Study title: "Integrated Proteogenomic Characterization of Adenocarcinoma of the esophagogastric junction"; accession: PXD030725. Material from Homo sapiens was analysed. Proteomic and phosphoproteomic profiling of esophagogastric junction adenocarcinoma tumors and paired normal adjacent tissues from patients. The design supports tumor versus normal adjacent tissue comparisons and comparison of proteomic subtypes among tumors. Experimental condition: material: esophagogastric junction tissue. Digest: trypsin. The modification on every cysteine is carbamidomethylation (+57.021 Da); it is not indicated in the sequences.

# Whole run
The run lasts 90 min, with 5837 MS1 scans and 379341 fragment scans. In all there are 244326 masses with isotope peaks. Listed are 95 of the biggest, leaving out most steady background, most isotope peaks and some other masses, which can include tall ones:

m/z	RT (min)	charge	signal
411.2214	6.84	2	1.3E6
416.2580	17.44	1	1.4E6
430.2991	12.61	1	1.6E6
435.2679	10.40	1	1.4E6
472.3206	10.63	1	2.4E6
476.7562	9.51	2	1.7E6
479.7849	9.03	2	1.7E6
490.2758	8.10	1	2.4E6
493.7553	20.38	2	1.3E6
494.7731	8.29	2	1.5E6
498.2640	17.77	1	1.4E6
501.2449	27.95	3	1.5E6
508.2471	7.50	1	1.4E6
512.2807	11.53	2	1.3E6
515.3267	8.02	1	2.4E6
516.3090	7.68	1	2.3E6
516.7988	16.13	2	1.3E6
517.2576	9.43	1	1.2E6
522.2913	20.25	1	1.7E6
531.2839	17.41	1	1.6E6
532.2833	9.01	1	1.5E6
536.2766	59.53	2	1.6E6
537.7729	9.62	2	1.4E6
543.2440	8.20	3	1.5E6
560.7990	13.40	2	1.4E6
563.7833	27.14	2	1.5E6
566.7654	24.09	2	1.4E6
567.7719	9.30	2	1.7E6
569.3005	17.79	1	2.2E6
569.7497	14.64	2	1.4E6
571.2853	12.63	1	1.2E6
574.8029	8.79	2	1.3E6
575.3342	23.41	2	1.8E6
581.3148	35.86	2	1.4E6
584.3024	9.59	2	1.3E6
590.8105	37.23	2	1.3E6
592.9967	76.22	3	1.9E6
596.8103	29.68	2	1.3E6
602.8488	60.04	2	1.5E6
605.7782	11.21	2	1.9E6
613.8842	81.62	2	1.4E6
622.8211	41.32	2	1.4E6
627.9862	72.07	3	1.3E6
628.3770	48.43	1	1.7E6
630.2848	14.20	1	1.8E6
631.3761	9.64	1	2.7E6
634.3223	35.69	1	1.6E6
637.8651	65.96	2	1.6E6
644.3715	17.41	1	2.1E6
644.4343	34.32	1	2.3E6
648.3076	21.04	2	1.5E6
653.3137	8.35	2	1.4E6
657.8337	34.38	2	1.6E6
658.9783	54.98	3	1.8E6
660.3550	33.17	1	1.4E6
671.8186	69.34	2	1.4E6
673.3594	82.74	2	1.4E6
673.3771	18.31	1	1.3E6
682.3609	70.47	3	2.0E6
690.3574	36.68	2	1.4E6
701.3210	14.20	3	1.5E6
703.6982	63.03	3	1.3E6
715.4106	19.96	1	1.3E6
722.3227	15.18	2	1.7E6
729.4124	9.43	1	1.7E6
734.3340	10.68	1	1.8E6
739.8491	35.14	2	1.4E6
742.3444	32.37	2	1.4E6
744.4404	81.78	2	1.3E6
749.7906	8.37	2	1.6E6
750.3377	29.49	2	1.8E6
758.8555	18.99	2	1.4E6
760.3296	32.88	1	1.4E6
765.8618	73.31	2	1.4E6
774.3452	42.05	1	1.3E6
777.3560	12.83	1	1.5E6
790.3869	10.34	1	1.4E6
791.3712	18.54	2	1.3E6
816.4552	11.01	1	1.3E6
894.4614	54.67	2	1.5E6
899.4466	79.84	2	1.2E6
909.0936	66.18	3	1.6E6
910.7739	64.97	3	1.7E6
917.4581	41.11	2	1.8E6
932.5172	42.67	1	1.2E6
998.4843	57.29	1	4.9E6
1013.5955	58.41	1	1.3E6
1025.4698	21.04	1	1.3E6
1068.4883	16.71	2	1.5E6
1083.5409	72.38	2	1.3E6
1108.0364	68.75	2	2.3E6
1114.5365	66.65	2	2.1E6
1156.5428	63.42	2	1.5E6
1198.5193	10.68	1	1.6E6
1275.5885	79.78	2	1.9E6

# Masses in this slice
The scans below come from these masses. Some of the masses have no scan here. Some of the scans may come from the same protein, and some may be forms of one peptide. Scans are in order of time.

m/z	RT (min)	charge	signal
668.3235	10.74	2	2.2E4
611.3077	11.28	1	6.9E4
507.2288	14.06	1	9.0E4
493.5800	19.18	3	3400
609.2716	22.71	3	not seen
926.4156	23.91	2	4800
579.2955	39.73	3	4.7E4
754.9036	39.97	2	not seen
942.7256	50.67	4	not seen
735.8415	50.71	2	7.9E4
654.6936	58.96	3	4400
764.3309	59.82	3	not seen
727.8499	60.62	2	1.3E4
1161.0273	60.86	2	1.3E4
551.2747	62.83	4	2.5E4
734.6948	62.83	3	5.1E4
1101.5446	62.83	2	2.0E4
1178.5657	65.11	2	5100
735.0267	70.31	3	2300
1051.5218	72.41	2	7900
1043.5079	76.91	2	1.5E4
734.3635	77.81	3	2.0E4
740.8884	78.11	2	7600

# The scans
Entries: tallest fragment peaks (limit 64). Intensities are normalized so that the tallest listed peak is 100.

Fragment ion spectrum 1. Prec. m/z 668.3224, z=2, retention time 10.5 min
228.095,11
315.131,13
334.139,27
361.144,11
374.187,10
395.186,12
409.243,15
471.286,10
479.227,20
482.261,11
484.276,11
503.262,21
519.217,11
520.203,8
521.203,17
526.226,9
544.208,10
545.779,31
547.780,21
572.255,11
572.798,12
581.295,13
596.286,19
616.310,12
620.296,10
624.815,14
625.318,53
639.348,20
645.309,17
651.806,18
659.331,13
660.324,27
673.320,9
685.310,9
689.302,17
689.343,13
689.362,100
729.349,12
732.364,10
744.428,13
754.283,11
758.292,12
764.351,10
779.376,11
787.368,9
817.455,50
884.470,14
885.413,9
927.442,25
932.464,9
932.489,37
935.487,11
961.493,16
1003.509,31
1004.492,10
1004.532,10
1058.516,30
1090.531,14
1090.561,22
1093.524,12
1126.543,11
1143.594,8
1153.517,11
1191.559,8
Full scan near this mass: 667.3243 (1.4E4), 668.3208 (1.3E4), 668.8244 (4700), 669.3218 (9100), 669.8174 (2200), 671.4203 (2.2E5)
Explained peaks: y4 = 479.227, y6 = 689.362, y7 = 817.455, y8 = 932.489, y9 = 1003.509, y10 = 1090.561, y10(2+) = 545.779, y11(2+) = 581.295, y12(2+) = 624.815, b11 = 1058.516, y3-18 = 374.187, y11-18 = 1143.594, y11-17(2+) = 572.798, y12-17(2+) = 616.310, b3-18 = 228.095, b4-18 = 315.131, b10-17 = 927.442, p-18(2+) = 659.331
Ranking:
- SSASADKPLSNMK, probability 99%

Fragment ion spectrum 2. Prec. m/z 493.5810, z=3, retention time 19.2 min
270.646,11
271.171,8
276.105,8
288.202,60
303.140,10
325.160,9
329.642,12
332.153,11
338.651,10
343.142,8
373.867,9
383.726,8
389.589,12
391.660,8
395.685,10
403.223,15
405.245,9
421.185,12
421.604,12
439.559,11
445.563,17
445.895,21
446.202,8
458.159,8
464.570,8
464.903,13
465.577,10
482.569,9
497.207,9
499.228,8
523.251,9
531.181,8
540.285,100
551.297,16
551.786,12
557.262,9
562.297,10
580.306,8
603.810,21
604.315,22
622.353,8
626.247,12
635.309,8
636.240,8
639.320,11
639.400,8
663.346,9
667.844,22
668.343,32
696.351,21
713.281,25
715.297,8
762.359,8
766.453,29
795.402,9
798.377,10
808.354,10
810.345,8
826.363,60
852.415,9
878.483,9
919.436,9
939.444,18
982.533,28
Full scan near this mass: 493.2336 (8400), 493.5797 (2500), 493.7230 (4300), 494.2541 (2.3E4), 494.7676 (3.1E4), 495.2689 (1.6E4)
Explained peaks: y2 = 288.202, y3 = 403.223, y4 = 540.285, y4(2+) = 270.646, y6 = 766.453, y6(2+) = 383.726, y8 = 982.533, y10(2+) = 603.810, y11(2+) = 639.320, y12(2+) = 667.844, y12(3+) = 445.563, y13(2+) = 696.351, y13(3+) = 464.570, b6 = 497.207, b8 = 713.281, b9 = 826.363, b10 = 939.444, y2-17 = 271.171, y4-17 = 523.251, y9-18(2+) = 551.297, y9-17(2+) = 551.786, b9-18 = 808.354, y12(3+) 13C = 445.895, y13(3+) 13C = 464.903, y10(2+) 13C = 604.315, y12(2+) 13C = 668.343
Ranking:
- SGGASHSELIHN[Deamidated]LR, probability 99%

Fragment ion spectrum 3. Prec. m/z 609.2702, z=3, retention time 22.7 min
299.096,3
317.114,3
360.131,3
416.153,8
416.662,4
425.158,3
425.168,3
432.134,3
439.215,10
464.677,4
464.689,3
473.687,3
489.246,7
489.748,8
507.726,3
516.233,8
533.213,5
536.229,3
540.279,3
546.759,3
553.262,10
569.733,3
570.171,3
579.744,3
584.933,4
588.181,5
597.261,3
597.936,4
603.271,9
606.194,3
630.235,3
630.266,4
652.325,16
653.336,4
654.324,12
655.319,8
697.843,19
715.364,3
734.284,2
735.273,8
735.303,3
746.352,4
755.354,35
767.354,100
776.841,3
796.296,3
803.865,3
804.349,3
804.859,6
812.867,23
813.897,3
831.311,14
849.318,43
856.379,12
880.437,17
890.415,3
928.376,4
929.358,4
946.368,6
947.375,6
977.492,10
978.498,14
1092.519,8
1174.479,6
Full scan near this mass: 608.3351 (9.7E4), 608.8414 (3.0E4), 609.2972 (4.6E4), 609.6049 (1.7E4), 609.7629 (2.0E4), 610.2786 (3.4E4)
Explained peaks: y3 = 439.215, y4 = 553.262, y5 = 652.325, y6 = 767.354, y7 = 880.437, y8 = 977.492, y8(2+) = 489.246, y9 = 1092.519, y9(2+) = 546.759, y11(2+) = 654.324, y12(2+) = 697.843, y13(2+) = 755.354, y14(2+) = 812.867, y15(2+) = 856.379, b4 = 317.114, b5 = 432.134, b7 = 606.194, b8 = 734.284, b9 = 849.318, b9(2+) = 425.168, b10 = 946.368, b10(2+) = 473.687, b12 = 1174.479, y4-17 = 536.229, y13-18(2+) = 746.352, y14-18(2+) = 803.865, y14-17(2+) = 804.349, b4-18 = 299.096, b7-18 = 588.181, b9-18 = 831.311, b9-18(2+) = 416.153, b10-18 = 928.376, b10-17 = 929.358, b10-18(2+) = 464.689, p-18(3+) = 603.271, y8(2+) 13C = 489.748, b10 13C = 947.375
Ranking:
- GGSDDSSKDPIDVNYEK, probability 99%

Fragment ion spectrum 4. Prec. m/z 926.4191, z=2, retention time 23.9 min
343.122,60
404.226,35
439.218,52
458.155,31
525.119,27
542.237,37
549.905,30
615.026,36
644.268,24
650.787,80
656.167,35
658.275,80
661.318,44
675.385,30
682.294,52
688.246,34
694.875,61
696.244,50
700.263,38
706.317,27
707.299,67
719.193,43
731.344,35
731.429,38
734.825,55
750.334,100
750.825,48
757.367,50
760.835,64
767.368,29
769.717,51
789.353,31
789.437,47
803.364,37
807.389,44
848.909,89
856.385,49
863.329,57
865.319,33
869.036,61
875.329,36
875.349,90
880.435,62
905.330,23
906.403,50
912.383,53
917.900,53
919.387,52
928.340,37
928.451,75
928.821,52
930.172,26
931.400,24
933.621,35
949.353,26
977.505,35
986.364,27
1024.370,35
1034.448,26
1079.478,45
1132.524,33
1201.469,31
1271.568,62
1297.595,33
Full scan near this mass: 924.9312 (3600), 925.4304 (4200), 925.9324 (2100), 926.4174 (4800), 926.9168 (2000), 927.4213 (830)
Explained peaks: y3 = 439.218, y6 = 767.368, y7 = 880.435, y8 = 977.505, y15(2+) = 856.385, b4 = 343.122, b5 = 458.155, b9 = 875.329, b14(2+) = 707.299, y6-17 = 750.334, p-17(2+) = 917.900
Ranking:
- [Delta:H(2)C(2)]-GGSDDSSKDPIDVNYEK, probability 30%

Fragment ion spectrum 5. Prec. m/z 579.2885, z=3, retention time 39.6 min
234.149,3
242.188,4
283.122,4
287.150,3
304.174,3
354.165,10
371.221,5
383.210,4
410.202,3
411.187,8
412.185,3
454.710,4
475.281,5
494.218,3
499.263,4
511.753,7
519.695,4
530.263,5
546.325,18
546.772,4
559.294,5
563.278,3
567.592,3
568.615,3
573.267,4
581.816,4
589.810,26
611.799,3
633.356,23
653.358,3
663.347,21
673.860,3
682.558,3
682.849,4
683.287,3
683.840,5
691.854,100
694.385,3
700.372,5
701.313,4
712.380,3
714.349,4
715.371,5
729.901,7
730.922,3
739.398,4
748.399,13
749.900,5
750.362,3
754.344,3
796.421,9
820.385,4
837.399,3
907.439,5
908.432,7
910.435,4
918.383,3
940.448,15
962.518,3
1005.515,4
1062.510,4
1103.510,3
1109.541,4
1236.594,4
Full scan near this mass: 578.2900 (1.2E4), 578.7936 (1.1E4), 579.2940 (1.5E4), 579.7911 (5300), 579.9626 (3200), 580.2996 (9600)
Explained peaks: y4 = 475.281, y5 = 546.325, y6 = 633.356, y7 = 796.421, y9(2+) = 511.753, y10(2+) = 589.810, y11(2+) = 663.347, y12(2+) = 691.854, y13(2+) = 748.399, y13(3+) = 499.263, b3 = 354.165, b4 = 411.187, b6 = 714.349, b8 = 940.448, b9 = 1103.510, y2-18 = 242.188, y8-18 = 907.439, y8-17 = 908.432, y12-18(2+) = 682.849, y13-18(2+) = 739.398, FR internal = 304.174
Ranking:
- [Glu->pyro-Glu]-EELGFRPEYSASQLK, probability 75%

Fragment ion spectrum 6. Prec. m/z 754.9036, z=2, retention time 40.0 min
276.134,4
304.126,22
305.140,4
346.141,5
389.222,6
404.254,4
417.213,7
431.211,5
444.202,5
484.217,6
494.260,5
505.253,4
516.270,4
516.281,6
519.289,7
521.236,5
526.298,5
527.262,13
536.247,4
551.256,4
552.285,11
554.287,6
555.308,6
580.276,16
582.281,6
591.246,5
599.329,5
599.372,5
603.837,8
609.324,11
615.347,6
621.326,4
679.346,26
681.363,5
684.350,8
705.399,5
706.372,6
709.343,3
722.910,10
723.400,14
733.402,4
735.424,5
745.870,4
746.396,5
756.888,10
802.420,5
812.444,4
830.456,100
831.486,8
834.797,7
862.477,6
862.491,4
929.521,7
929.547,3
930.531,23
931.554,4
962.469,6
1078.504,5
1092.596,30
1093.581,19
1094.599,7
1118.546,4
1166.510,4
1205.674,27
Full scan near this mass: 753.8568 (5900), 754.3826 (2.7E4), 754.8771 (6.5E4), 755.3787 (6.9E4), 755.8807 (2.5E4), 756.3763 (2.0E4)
Explained peaks: y3 = 404.254, y6 = 733.402, y7 = 830.456, y8 = 929.521, y9 = 1092.596, y10 = 1205.674, b3 = 304.126, b4 = 417.213, b5 = 580.276, b6 = 679.346, y7-18 = 812.444, b5-64 = 516.281, b6-64 = 615.347, a3 = 276.134, a4 = 389.222, a5 = 552.285, p-17(2+) = 746.396, PLTDK internal = 555.308, PLTDKE internal = 684.350
Ranking:
- M[Oxidation]GVIYVPLTDKEK, probability 99%

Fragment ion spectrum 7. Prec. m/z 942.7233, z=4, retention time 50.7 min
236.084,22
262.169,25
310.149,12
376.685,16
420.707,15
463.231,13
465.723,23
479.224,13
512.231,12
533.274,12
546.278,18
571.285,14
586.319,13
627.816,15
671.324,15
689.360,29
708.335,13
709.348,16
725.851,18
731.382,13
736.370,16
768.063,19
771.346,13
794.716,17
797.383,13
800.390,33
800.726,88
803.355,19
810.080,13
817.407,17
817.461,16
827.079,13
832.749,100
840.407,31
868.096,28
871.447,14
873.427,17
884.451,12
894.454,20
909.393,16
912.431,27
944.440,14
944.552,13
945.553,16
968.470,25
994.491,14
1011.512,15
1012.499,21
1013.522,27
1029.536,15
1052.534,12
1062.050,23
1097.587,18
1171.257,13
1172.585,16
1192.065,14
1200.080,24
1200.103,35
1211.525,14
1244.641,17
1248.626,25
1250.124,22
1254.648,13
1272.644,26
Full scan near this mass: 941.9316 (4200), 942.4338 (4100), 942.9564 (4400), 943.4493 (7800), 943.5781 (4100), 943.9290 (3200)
Against scan 1, the neutral mass is about 2432.23 Da heavier. The peaks in common include scan 1's y4, y6 and y7.
Explained peaks: y4 = 479.224, y6 = 689.360, y7 = 817.461, y12 = 1248.626, y18(2+) = 894.454, y24(3+) = 768.063, y25(2+) = 1200.103, y25(3+) = 800.390, y26(3+) = 832.749, b10 = 1029.536, b13 = 1272.644, b9-18 = 912.431, b10-18 = 1011.512, b13-18 = 1254.648, y25(3+) 13C = 800.726
Ranking:
- IFPPETSASVAATPPPSTASAPAAVNSSASADKPLSNMK, probability 60%

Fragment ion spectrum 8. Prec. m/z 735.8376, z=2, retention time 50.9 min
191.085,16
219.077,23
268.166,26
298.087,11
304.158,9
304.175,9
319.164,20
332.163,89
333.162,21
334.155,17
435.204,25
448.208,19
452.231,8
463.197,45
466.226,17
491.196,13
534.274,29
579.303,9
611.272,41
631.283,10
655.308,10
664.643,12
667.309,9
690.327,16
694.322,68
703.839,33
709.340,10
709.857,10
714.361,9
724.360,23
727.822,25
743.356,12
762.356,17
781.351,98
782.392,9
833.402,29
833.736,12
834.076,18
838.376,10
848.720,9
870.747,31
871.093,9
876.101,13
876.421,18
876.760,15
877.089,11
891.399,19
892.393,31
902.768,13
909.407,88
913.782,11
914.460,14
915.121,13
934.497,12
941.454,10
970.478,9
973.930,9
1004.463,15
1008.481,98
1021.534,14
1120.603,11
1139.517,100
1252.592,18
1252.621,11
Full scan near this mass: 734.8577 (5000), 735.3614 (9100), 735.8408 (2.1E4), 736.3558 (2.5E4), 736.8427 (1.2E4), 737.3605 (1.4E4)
Explained peaks: y3 = 319.164, y4 = 466.226, y6 = 694.322, y7 = 781.351, y8 = 909.407, y9 = 1008.481, y10 = 1139.517, y11 = 1252.592, b2 = 219.077, b3 = 332.163, b4 = 463.197, b6 = 690.327, y4-18 = 448.208, y8-18 = 891.399, y8-17 = 892.393, b3-64 = 268.166, b9-64 = 941.454, a2 = 191.085, a3 = 304.175, a4 = 435.204, p-64(2+) = 703.839, PMFD internal = 491.196
Ranking:
- M[Oxidation]AIMVQSPMFDGK, probability 99%

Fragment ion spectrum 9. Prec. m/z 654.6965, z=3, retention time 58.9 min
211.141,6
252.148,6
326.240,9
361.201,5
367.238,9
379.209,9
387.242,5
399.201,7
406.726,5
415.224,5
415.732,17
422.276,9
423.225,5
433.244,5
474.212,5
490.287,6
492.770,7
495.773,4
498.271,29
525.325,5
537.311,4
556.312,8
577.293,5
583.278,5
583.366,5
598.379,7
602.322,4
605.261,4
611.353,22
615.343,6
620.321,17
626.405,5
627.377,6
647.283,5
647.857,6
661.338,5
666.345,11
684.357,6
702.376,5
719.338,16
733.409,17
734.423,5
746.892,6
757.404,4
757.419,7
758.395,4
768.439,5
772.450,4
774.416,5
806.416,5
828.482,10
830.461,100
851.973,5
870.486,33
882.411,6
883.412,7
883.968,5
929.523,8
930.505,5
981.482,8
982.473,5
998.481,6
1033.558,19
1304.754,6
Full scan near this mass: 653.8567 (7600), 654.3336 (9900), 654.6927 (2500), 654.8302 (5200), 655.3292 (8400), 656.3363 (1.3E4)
Relative to scan 6, this peptide measures about 453.28 Da heavier. Recurring here: that scan's y6, y7 and y8. Shifted by that mass: scan 6's b3 to 757.404 (b7 here), b4 to 870.486 (b8 here), b5 to 1033.558 (b9 here).
Explained peaks: y5 = 620.321, y6 = 733.409, y7 = 830.461, y7(2+) = 415.732, y8 = 929.523, y11 = 1304.754, y15(2+) = 851.973, b7 = 757.404, b7(2+) = 379.209, b8 = 870.486, b9 = 1033.558, b11(2+) = 615.343, y5-18 = 602.322, y7-18(2+) = 406.726, GVIY internal = 433.244, PLMGV internal = 498.271, PLMGVI internal = 611.353, PLTDKE internal = 684.357
Ranking:
- MKPLMGVIYVPLTDKEK, probability 99%

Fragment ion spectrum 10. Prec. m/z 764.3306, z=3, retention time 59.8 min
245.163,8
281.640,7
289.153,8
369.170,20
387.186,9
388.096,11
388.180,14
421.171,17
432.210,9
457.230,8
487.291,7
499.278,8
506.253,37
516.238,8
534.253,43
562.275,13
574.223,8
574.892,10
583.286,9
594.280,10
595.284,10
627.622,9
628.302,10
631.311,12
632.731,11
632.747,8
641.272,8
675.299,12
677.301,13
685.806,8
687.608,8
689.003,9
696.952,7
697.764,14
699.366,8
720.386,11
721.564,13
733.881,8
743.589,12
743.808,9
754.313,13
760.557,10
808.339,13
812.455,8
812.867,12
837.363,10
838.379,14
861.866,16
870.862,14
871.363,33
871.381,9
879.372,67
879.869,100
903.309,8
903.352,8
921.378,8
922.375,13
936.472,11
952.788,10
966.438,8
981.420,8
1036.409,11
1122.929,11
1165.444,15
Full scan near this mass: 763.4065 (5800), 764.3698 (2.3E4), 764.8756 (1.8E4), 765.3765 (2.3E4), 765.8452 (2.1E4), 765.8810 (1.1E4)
Explained peaks: none
Ranking: no peptide assigned

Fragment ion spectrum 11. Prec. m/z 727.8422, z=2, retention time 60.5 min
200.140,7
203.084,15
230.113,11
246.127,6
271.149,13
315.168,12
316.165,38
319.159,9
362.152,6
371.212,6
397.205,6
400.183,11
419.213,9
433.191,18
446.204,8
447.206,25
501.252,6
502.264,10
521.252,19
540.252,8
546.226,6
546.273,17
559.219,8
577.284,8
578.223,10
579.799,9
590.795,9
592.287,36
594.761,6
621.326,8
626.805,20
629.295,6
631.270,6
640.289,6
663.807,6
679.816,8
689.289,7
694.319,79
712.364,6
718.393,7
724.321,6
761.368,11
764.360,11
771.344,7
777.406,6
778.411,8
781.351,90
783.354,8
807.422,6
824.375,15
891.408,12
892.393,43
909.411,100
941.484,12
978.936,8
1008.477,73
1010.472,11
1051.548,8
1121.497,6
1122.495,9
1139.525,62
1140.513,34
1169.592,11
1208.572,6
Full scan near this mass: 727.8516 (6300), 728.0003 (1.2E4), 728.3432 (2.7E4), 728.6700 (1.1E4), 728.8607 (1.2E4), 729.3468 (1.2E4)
Compared with scan 8, this peptide measures about 15.99 Da lighter. Recurring here: that scan's y3, y6, y7, y8, y9 and y10. Moved by the same mass: that scan's b2 to 203.084, b3 to 316.165, b4 to 447.206.
Explained peaks: y3 = 319.159, y6 = 694.319, y7 = 781.351, y8 = 909.411, y9 = 1008.477, y10 = 1139.525, y11(2+) = 626.805, b2 = 203.084, b3 = 316.165, b4 = 447.206, b5 = 546.273, b7 = 761.368, y8-18 = 891.408, y8-17 = 892.393, y8-18(2+) = 446.204, y10-18 = 1121.497, y10-17 = 1122.495, a4 = 419.213, VQS internal = 315.168
Ranking:
- MAIMVQSPMFDGK, probability 99%

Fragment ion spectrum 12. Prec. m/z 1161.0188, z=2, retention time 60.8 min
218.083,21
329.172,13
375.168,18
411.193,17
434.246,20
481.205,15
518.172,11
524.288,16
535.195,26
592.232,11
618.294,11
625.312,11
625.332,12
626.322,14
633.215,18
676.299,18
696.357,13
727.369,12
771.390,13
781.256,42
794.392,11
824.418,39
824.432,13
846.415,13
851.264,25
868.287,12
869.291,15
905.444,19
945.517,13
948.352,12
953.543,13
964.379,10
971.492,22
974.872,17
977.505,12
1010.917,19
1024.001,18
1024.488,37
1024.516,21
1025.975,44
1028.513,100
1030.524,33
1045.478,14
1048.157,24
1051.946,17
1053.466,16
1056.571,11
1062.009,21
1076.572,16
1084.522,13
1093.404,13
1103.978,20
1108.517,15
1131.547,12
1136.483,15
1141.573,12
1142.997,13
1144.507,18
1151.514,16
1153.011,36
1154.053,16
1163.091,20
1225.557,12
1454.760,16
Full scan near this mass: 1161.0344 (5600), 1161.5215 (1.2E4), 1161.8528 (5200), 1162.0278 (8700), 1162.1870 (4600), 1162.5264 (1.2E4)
Explained peaks: y4 = 411.193, y5 = 524.288, y6 = 625.332, y7 = 696.357, y8 = 824.432, y9 = 971.492, y10 = 1028.513, y14(2+) = 727.369, y19(2+) = 1024.001, b4 = 535.195, b6 = 781.256, b7 = 868.287, b9 = 1093.404, b4-17 = 518.172, b7-17 = 851.264, NPY internal = 375.168
Ranking:
- CNPYMDSPQSIGFQATISAPH, probability 99%

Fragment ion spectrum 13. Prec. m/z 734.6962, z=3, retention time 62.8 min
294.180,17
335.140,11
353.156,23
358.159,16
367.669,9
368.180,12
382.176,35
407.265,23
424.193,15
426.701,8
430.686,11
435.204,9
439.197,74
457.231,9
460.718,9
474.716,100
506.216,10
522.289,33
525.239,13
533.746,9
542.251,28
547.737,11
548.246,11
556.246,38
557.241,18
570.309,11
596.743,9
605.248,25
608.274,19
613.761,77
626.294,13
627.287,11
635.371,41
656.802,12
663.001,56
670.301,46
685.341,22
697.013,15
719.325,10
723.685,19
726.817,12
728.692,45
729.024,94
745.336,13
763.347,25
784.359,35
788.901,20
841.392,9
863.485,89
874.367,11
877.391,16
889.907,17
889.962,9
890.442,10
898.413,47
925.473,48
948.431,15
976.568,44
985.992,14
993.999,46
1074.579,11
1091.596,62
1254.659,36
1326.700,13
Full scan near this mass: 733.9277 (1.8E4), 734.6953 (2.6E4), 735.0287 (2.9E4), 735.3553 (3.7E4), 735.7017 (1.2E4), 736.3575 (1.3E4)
Explained peaks: y2 = 294.180, y3 = 407.265, y4 = 522.289, y5 = 635.371, y7 = 863.485, y8 = 976.568, y9 = 1091.596, y10 = 1254.659, y13(2+) = 788.901, y16(2+) = 925.473, y17(2+) = 993.999, y17(3+) = 663.001, b3 = 353.156, b4 = 424.193, b5 = 525.239, b7 = 763.347, b7(2+) = 382.176, b8 = 877.391, b8(2+) = 439.197, b9 = 948.431, b9(2+) = 474.716, b10(2+) = 556.246, b11(2+) = 613.761, b12(2+) = 670.301, b14(2+) = 784.359, b16(2+) = 898.413, b6-18 = 608.274, b7-18 = 745.336, b8-17(2+) = 430.686, b10-17(2+) = 547.737, b11-17(2+) = 605.248, b16-17(2+) = 889.907, p-18(3+) = 728.692, p-17(3+) = 729.024, DLE internal = 358.159, DLEV internal = 457.231
Ranking:
- NTHATTHNAYDLEVIDIFK, probability 99%

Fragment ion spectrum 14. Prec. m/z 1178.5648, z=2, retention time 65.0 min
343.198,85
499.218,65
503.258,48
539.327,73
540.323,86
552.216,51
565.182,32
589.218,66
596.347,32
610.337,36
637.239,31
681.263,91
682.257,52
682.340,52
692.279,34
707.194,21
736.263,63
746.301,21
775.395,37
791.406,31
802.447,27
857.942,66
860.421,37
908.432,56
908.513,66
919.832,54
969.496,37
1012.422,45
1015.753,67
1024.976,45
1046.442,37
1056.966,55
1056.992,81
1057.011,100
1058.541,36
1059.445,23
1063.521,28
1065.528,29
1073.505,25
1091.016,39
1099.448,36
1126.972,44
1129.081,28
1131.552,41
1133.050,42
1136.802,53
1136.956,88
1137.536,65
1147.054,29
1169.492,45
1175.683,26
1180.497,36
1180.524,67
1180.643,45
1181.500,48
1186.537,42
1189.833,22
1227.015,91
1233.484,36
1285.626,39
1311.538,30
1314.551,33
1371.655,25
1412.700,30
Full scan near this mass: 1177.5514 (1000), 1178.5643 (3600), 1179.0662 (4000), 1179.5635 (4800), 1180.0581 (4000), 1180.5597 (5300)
Explained peaks: y3 = 343.198, y5 = 539.327, y10 = 908.513, b5 = 552.216, b6 = 681.263, b9 = 1012.422, b12 = 1311.538, b21(2+) = 1057.011
Ranking:
- MGYAEEAPYDAIHVGAAAPVVPQ, probability 35%

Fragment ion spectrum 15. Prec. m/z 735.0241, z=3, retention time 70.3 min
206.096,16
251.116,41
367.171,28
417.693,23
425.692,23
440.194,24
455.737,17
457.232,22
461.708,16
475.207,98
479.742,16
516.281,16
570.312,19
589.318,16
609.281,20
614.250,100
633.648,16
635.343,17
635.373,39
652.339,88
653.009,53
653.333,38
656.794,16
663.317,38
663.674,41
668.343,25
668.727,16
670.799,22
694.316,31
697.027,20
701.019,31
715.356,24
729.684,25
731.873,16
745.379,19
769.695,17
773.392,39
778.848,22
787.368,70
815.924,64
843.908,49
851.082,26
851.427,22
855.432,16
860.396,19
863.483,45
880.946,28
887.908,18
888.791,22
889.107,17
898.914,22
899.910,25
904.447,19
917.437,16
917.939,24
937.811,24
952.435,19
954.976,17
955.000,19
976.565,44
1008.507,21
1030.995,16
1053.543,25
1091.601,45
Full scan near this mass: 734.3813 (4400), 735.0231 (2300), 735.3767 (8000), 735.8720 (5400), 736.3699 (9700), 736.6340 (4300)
Explained peaks: y5 = 635.373, y7 = 863.483, y8 = 976.565, y9 = 1091.601, b9(2+) = 475.207, b11(2+) = 614.250, b12(2+) = 670.799, b16(2+) = 898.914, y15-18(2+) = 880.946
Ranking:
- N[Deamidated]THATTHNAYDLEVIDIFK, probability 45%
- NTHATTHN[Deamidated]AYDLEVIDIFK, probability 40%
Same sequence; the site is what is uncertain.

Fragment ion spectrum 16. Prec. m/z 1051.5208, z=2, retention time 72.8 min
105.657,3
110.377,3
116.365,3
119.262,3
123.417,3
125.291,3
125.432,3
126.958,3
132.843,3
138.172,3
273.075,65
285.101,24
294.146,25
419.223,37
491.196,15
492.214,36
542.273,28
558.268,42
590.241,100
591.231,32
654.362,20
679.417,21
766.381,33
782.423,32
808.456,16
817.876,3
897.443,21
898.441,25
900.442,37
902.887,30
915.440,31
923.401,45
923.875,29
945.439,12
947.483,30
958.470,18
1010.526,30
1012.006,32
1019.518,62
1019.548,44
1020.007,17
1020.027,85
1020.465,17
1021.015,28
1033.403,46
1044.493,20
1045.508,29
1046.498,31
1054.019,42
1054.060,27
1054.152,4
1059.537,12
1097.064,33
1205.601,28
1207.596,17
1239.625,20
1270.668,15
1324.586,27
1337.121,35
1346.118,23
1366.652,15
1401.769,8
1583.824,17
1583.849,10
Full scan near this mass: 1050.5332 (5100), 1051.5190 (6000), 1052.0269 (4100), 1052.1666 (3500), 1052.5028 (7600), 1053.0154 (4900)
Explained peaks: y6 = 654.362, y7 = 782.423, y8 = 897.443, y9 = 1044.493, y11 = 1270.668, y14 = 1583.849, b2 = 285.101, b5 = 590.241, b8 = 945.439, b10 = 1205.601, p-64(2+) = 1019.518, p-64(2+) 13C = 1020.027
Ranking:
- M[Oxidation]HAYALELLFDQLHEGAK, probability 98%

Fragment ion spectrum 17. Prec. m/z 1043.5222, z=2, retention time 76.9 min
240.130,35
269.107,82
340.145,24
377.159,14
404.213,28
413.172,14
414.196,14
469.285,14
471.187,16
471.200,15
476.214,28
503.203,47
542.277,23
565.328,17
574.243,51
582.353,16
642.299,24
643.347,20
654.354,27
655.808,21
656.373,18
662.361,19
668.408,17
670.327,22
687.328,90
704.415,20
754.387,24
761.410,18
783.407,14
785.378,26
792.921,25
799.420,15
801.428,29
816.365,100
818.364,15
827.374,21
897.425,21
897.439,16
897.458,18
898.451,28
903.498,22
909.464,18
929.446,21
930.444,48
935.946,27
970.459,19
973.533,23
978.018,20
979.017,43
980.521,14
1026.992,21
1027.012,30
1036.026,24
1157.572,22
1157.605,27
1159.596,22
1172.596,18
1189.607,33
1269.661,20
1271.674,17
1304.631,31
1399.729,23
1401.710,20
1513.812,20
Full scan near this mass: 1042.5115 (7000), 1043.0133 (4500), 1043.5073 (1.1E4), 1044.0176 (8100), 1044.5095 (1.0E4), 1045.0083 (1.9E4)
Compared with scan 16, this peptide measures about 16.00 Da lighter. Shared peaks include that scan's y6 and y8. Shifted by that mass: that scan's b2 to 269.107, b5 to 574.243, b8 to 929.446, b10 to 1189.607.
Explained peaks: y4 = 404.213, y6 = 654.354, y8 = 897.439, y10 = 1157.605, y12 = 1399.729, y16(2+) = 909.464, y17(2+) = 978.018, b2 = 269.107, b3 = 340.145, b4 = 503.203, b5 = 574.243, b6 = 687.328, b7 = 816.365, b8 = 929.446, b10 = 1189.607, b11 = 1304.631, b17(2+) = 970.459, y14-18(2+) = 783.407
Ranking:
- MHAYALELLFDQLHEGAK, probability 99%

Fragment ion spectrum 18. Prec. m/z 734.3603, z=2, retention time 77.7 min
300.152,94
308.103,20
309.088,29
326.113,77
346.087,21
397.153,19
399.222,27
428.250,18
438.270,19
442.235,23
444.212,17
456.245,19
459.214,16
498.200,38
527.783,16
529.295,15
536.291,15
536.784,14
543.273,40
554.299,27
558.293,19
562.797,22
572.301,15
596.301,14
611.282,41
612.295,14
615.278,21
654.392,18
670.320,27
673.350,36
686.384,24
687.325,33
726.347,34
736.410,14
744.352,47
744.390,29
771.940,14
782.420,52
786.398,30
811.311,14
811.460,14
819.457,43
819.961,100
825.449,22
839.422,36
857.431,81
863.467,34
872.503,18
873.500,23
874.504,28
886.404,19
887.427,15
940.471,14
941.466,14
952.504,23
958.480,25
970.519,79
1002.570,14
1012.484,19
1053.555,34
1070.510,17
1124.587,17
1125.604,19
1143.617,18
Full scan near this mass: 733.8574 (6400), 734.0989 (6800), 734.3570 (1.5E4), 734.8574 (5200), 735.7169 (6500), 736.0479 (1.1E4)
Explained peaks: y2 = 326.113, y3 = 397.153, y4 = 498.200, y5 = 611.282, y10 = 1012.484, b3 = 300.152, b4 = 399.222, b5 = 456.245, b6 = 543.273, b8 = 687.325, b9 = 744.352, b10 = 857.431, b11 = 970.519, y2-18 = 308.103, b9-18 = 726.347, b10-18 = 839.422, b11-18 = 952.504, b12-18 = 1053.555, b13-18 = 1124.587, a5 = 428.250
Ranking:
- ALDVGSGSGILTACF, probability 99%

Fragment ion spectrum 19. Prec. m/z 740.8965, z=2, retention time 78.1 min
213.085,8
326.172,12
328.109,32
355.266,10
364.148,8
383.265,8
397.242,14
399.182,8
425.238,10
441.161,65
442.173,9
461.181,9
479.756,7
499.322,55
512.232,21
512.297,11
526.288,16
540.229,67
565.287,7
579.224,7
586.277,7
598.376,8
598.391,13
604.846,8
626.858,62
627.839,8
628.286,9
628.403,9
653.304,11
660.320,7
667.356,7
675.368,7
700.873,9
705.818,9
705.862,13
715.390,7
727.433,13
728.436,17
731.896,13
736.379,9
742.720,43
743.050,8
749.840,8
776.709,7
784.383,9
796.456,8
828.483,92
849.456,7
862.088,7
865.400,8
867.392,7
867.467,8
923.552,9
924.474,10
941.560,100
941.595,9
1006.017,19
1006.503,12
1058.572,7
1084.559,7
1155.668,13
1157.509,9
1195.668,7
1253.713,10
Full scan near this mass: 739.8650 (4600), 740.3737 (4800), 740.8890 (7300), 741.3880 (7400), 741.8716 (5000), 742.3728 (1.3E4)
Explained peaks: y5 = 499.322, y6 = 598.391, y7 = 727.433, y8 = 828.483, y9 = 941.560, y11 = 1155.668, y12(2+) = 626.858, b4 = 441.161, b5 = 540.229, b6 = 653.304, y9-18 = 923.552, y13-18(2+) = 675.368, b8-18 = 865.400, a5 = 512.232, p-18(2+) = 731.896, DP internal = 213.085, EVP internal = 326.172, PDVL internal = 425.238, PDVLT internal = 526.288
Ranking:
- [Acetyl]-ADPDVLTEVPAALK, probability 99%

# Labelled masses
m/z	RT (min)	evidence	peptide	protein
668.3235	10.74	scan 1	SSASADKPLSNMK	PARP1
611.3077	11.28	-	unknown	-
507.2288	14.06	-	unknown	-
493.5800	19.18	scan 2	SGGASHSELIHN[Deamidated]LR	PCMT1
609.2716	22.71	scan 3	GGSDDSSKDPIDVNYEK	PARP1
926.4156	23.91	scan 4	[Delta:H(2)C(2)]-GGSDDSSKDPIDVNYEK (only a guess)	PARP1, if the peptide is right
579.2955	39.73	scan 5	[Glu->pyro-Glu]-EELGFRPEYSASQLK (uncertain)	PARP1, if the peptide is right
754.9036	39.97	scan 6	M[Oxidation]GVIYVPLTDKEK	PCMT1
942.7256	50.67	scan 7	IFPPETSASVAATPPPSTASAPAAVNSSASADKPLSNMK (uncertain)	PARP1, if the peptide is right
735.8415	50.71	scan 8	M[Oxidation]AIMVQSPMFDGK	PARP1
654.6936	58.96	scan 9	MKPLMGVIYVPLTDKEK	PCMT1
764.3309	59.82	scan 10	unknown	-
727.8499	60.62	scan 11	MAIMVQSPMFDGK	PARP1
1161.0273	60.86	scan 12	CNPYMDSPQSIGFQATISAPH	PCMT1
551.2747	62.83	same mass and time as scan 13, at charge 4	NTHATTHNAYDLEVIDIFK	PARP1
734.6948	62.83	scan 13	NTHATTHNAYDLEVIDIFK	PARP1
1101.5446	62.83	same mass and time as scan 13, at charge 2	NTHATTHNAYDLEVIDIFK	PARP1
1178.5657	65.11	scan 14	MGYAEEAPYDAIHVGAAAPVVPQ (only a guess)	PCMT1, if the peptide is right
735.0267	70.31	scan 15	N[Deamidated]THATTHNAYDLEVIDIFK (site uncertain)	PARP1
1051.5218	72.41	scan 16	M[Oxidation]HAYALELLFDQLHEGAK	PCMT1
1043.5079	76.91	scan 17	MHAYALELLFDQLHEGAK	PCMT1
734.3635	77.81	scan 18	ALDVGSGSGILTACF	PCMT1
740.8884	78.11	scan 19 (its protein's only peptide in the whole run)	[Acetyl]-ADPDVLTEVPAALK	GTF2E1 (rests on one peptide)

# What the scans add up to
- Scans 1, 3, 8, 11, 13 and 15: 4 peptides of Poly [ADP-ribose] polymerase 1 (PARP1, P09874). These scans cover residues 35-47, 382-394, 780-796 and 820-838 of its 1014 residues. Scans 4, 5 and 7 may belong here too.
- Scans 2, 6, 9, 12, 16, 17 and 18: 6 peptides of Protein-L-isoaspartate(D-aspartate) O-methyltransferase (PCMT1, P22061). These scans cover residues 5-18, 43-96 and 205-221 of its 227 residues. Scan 14 may belong here too.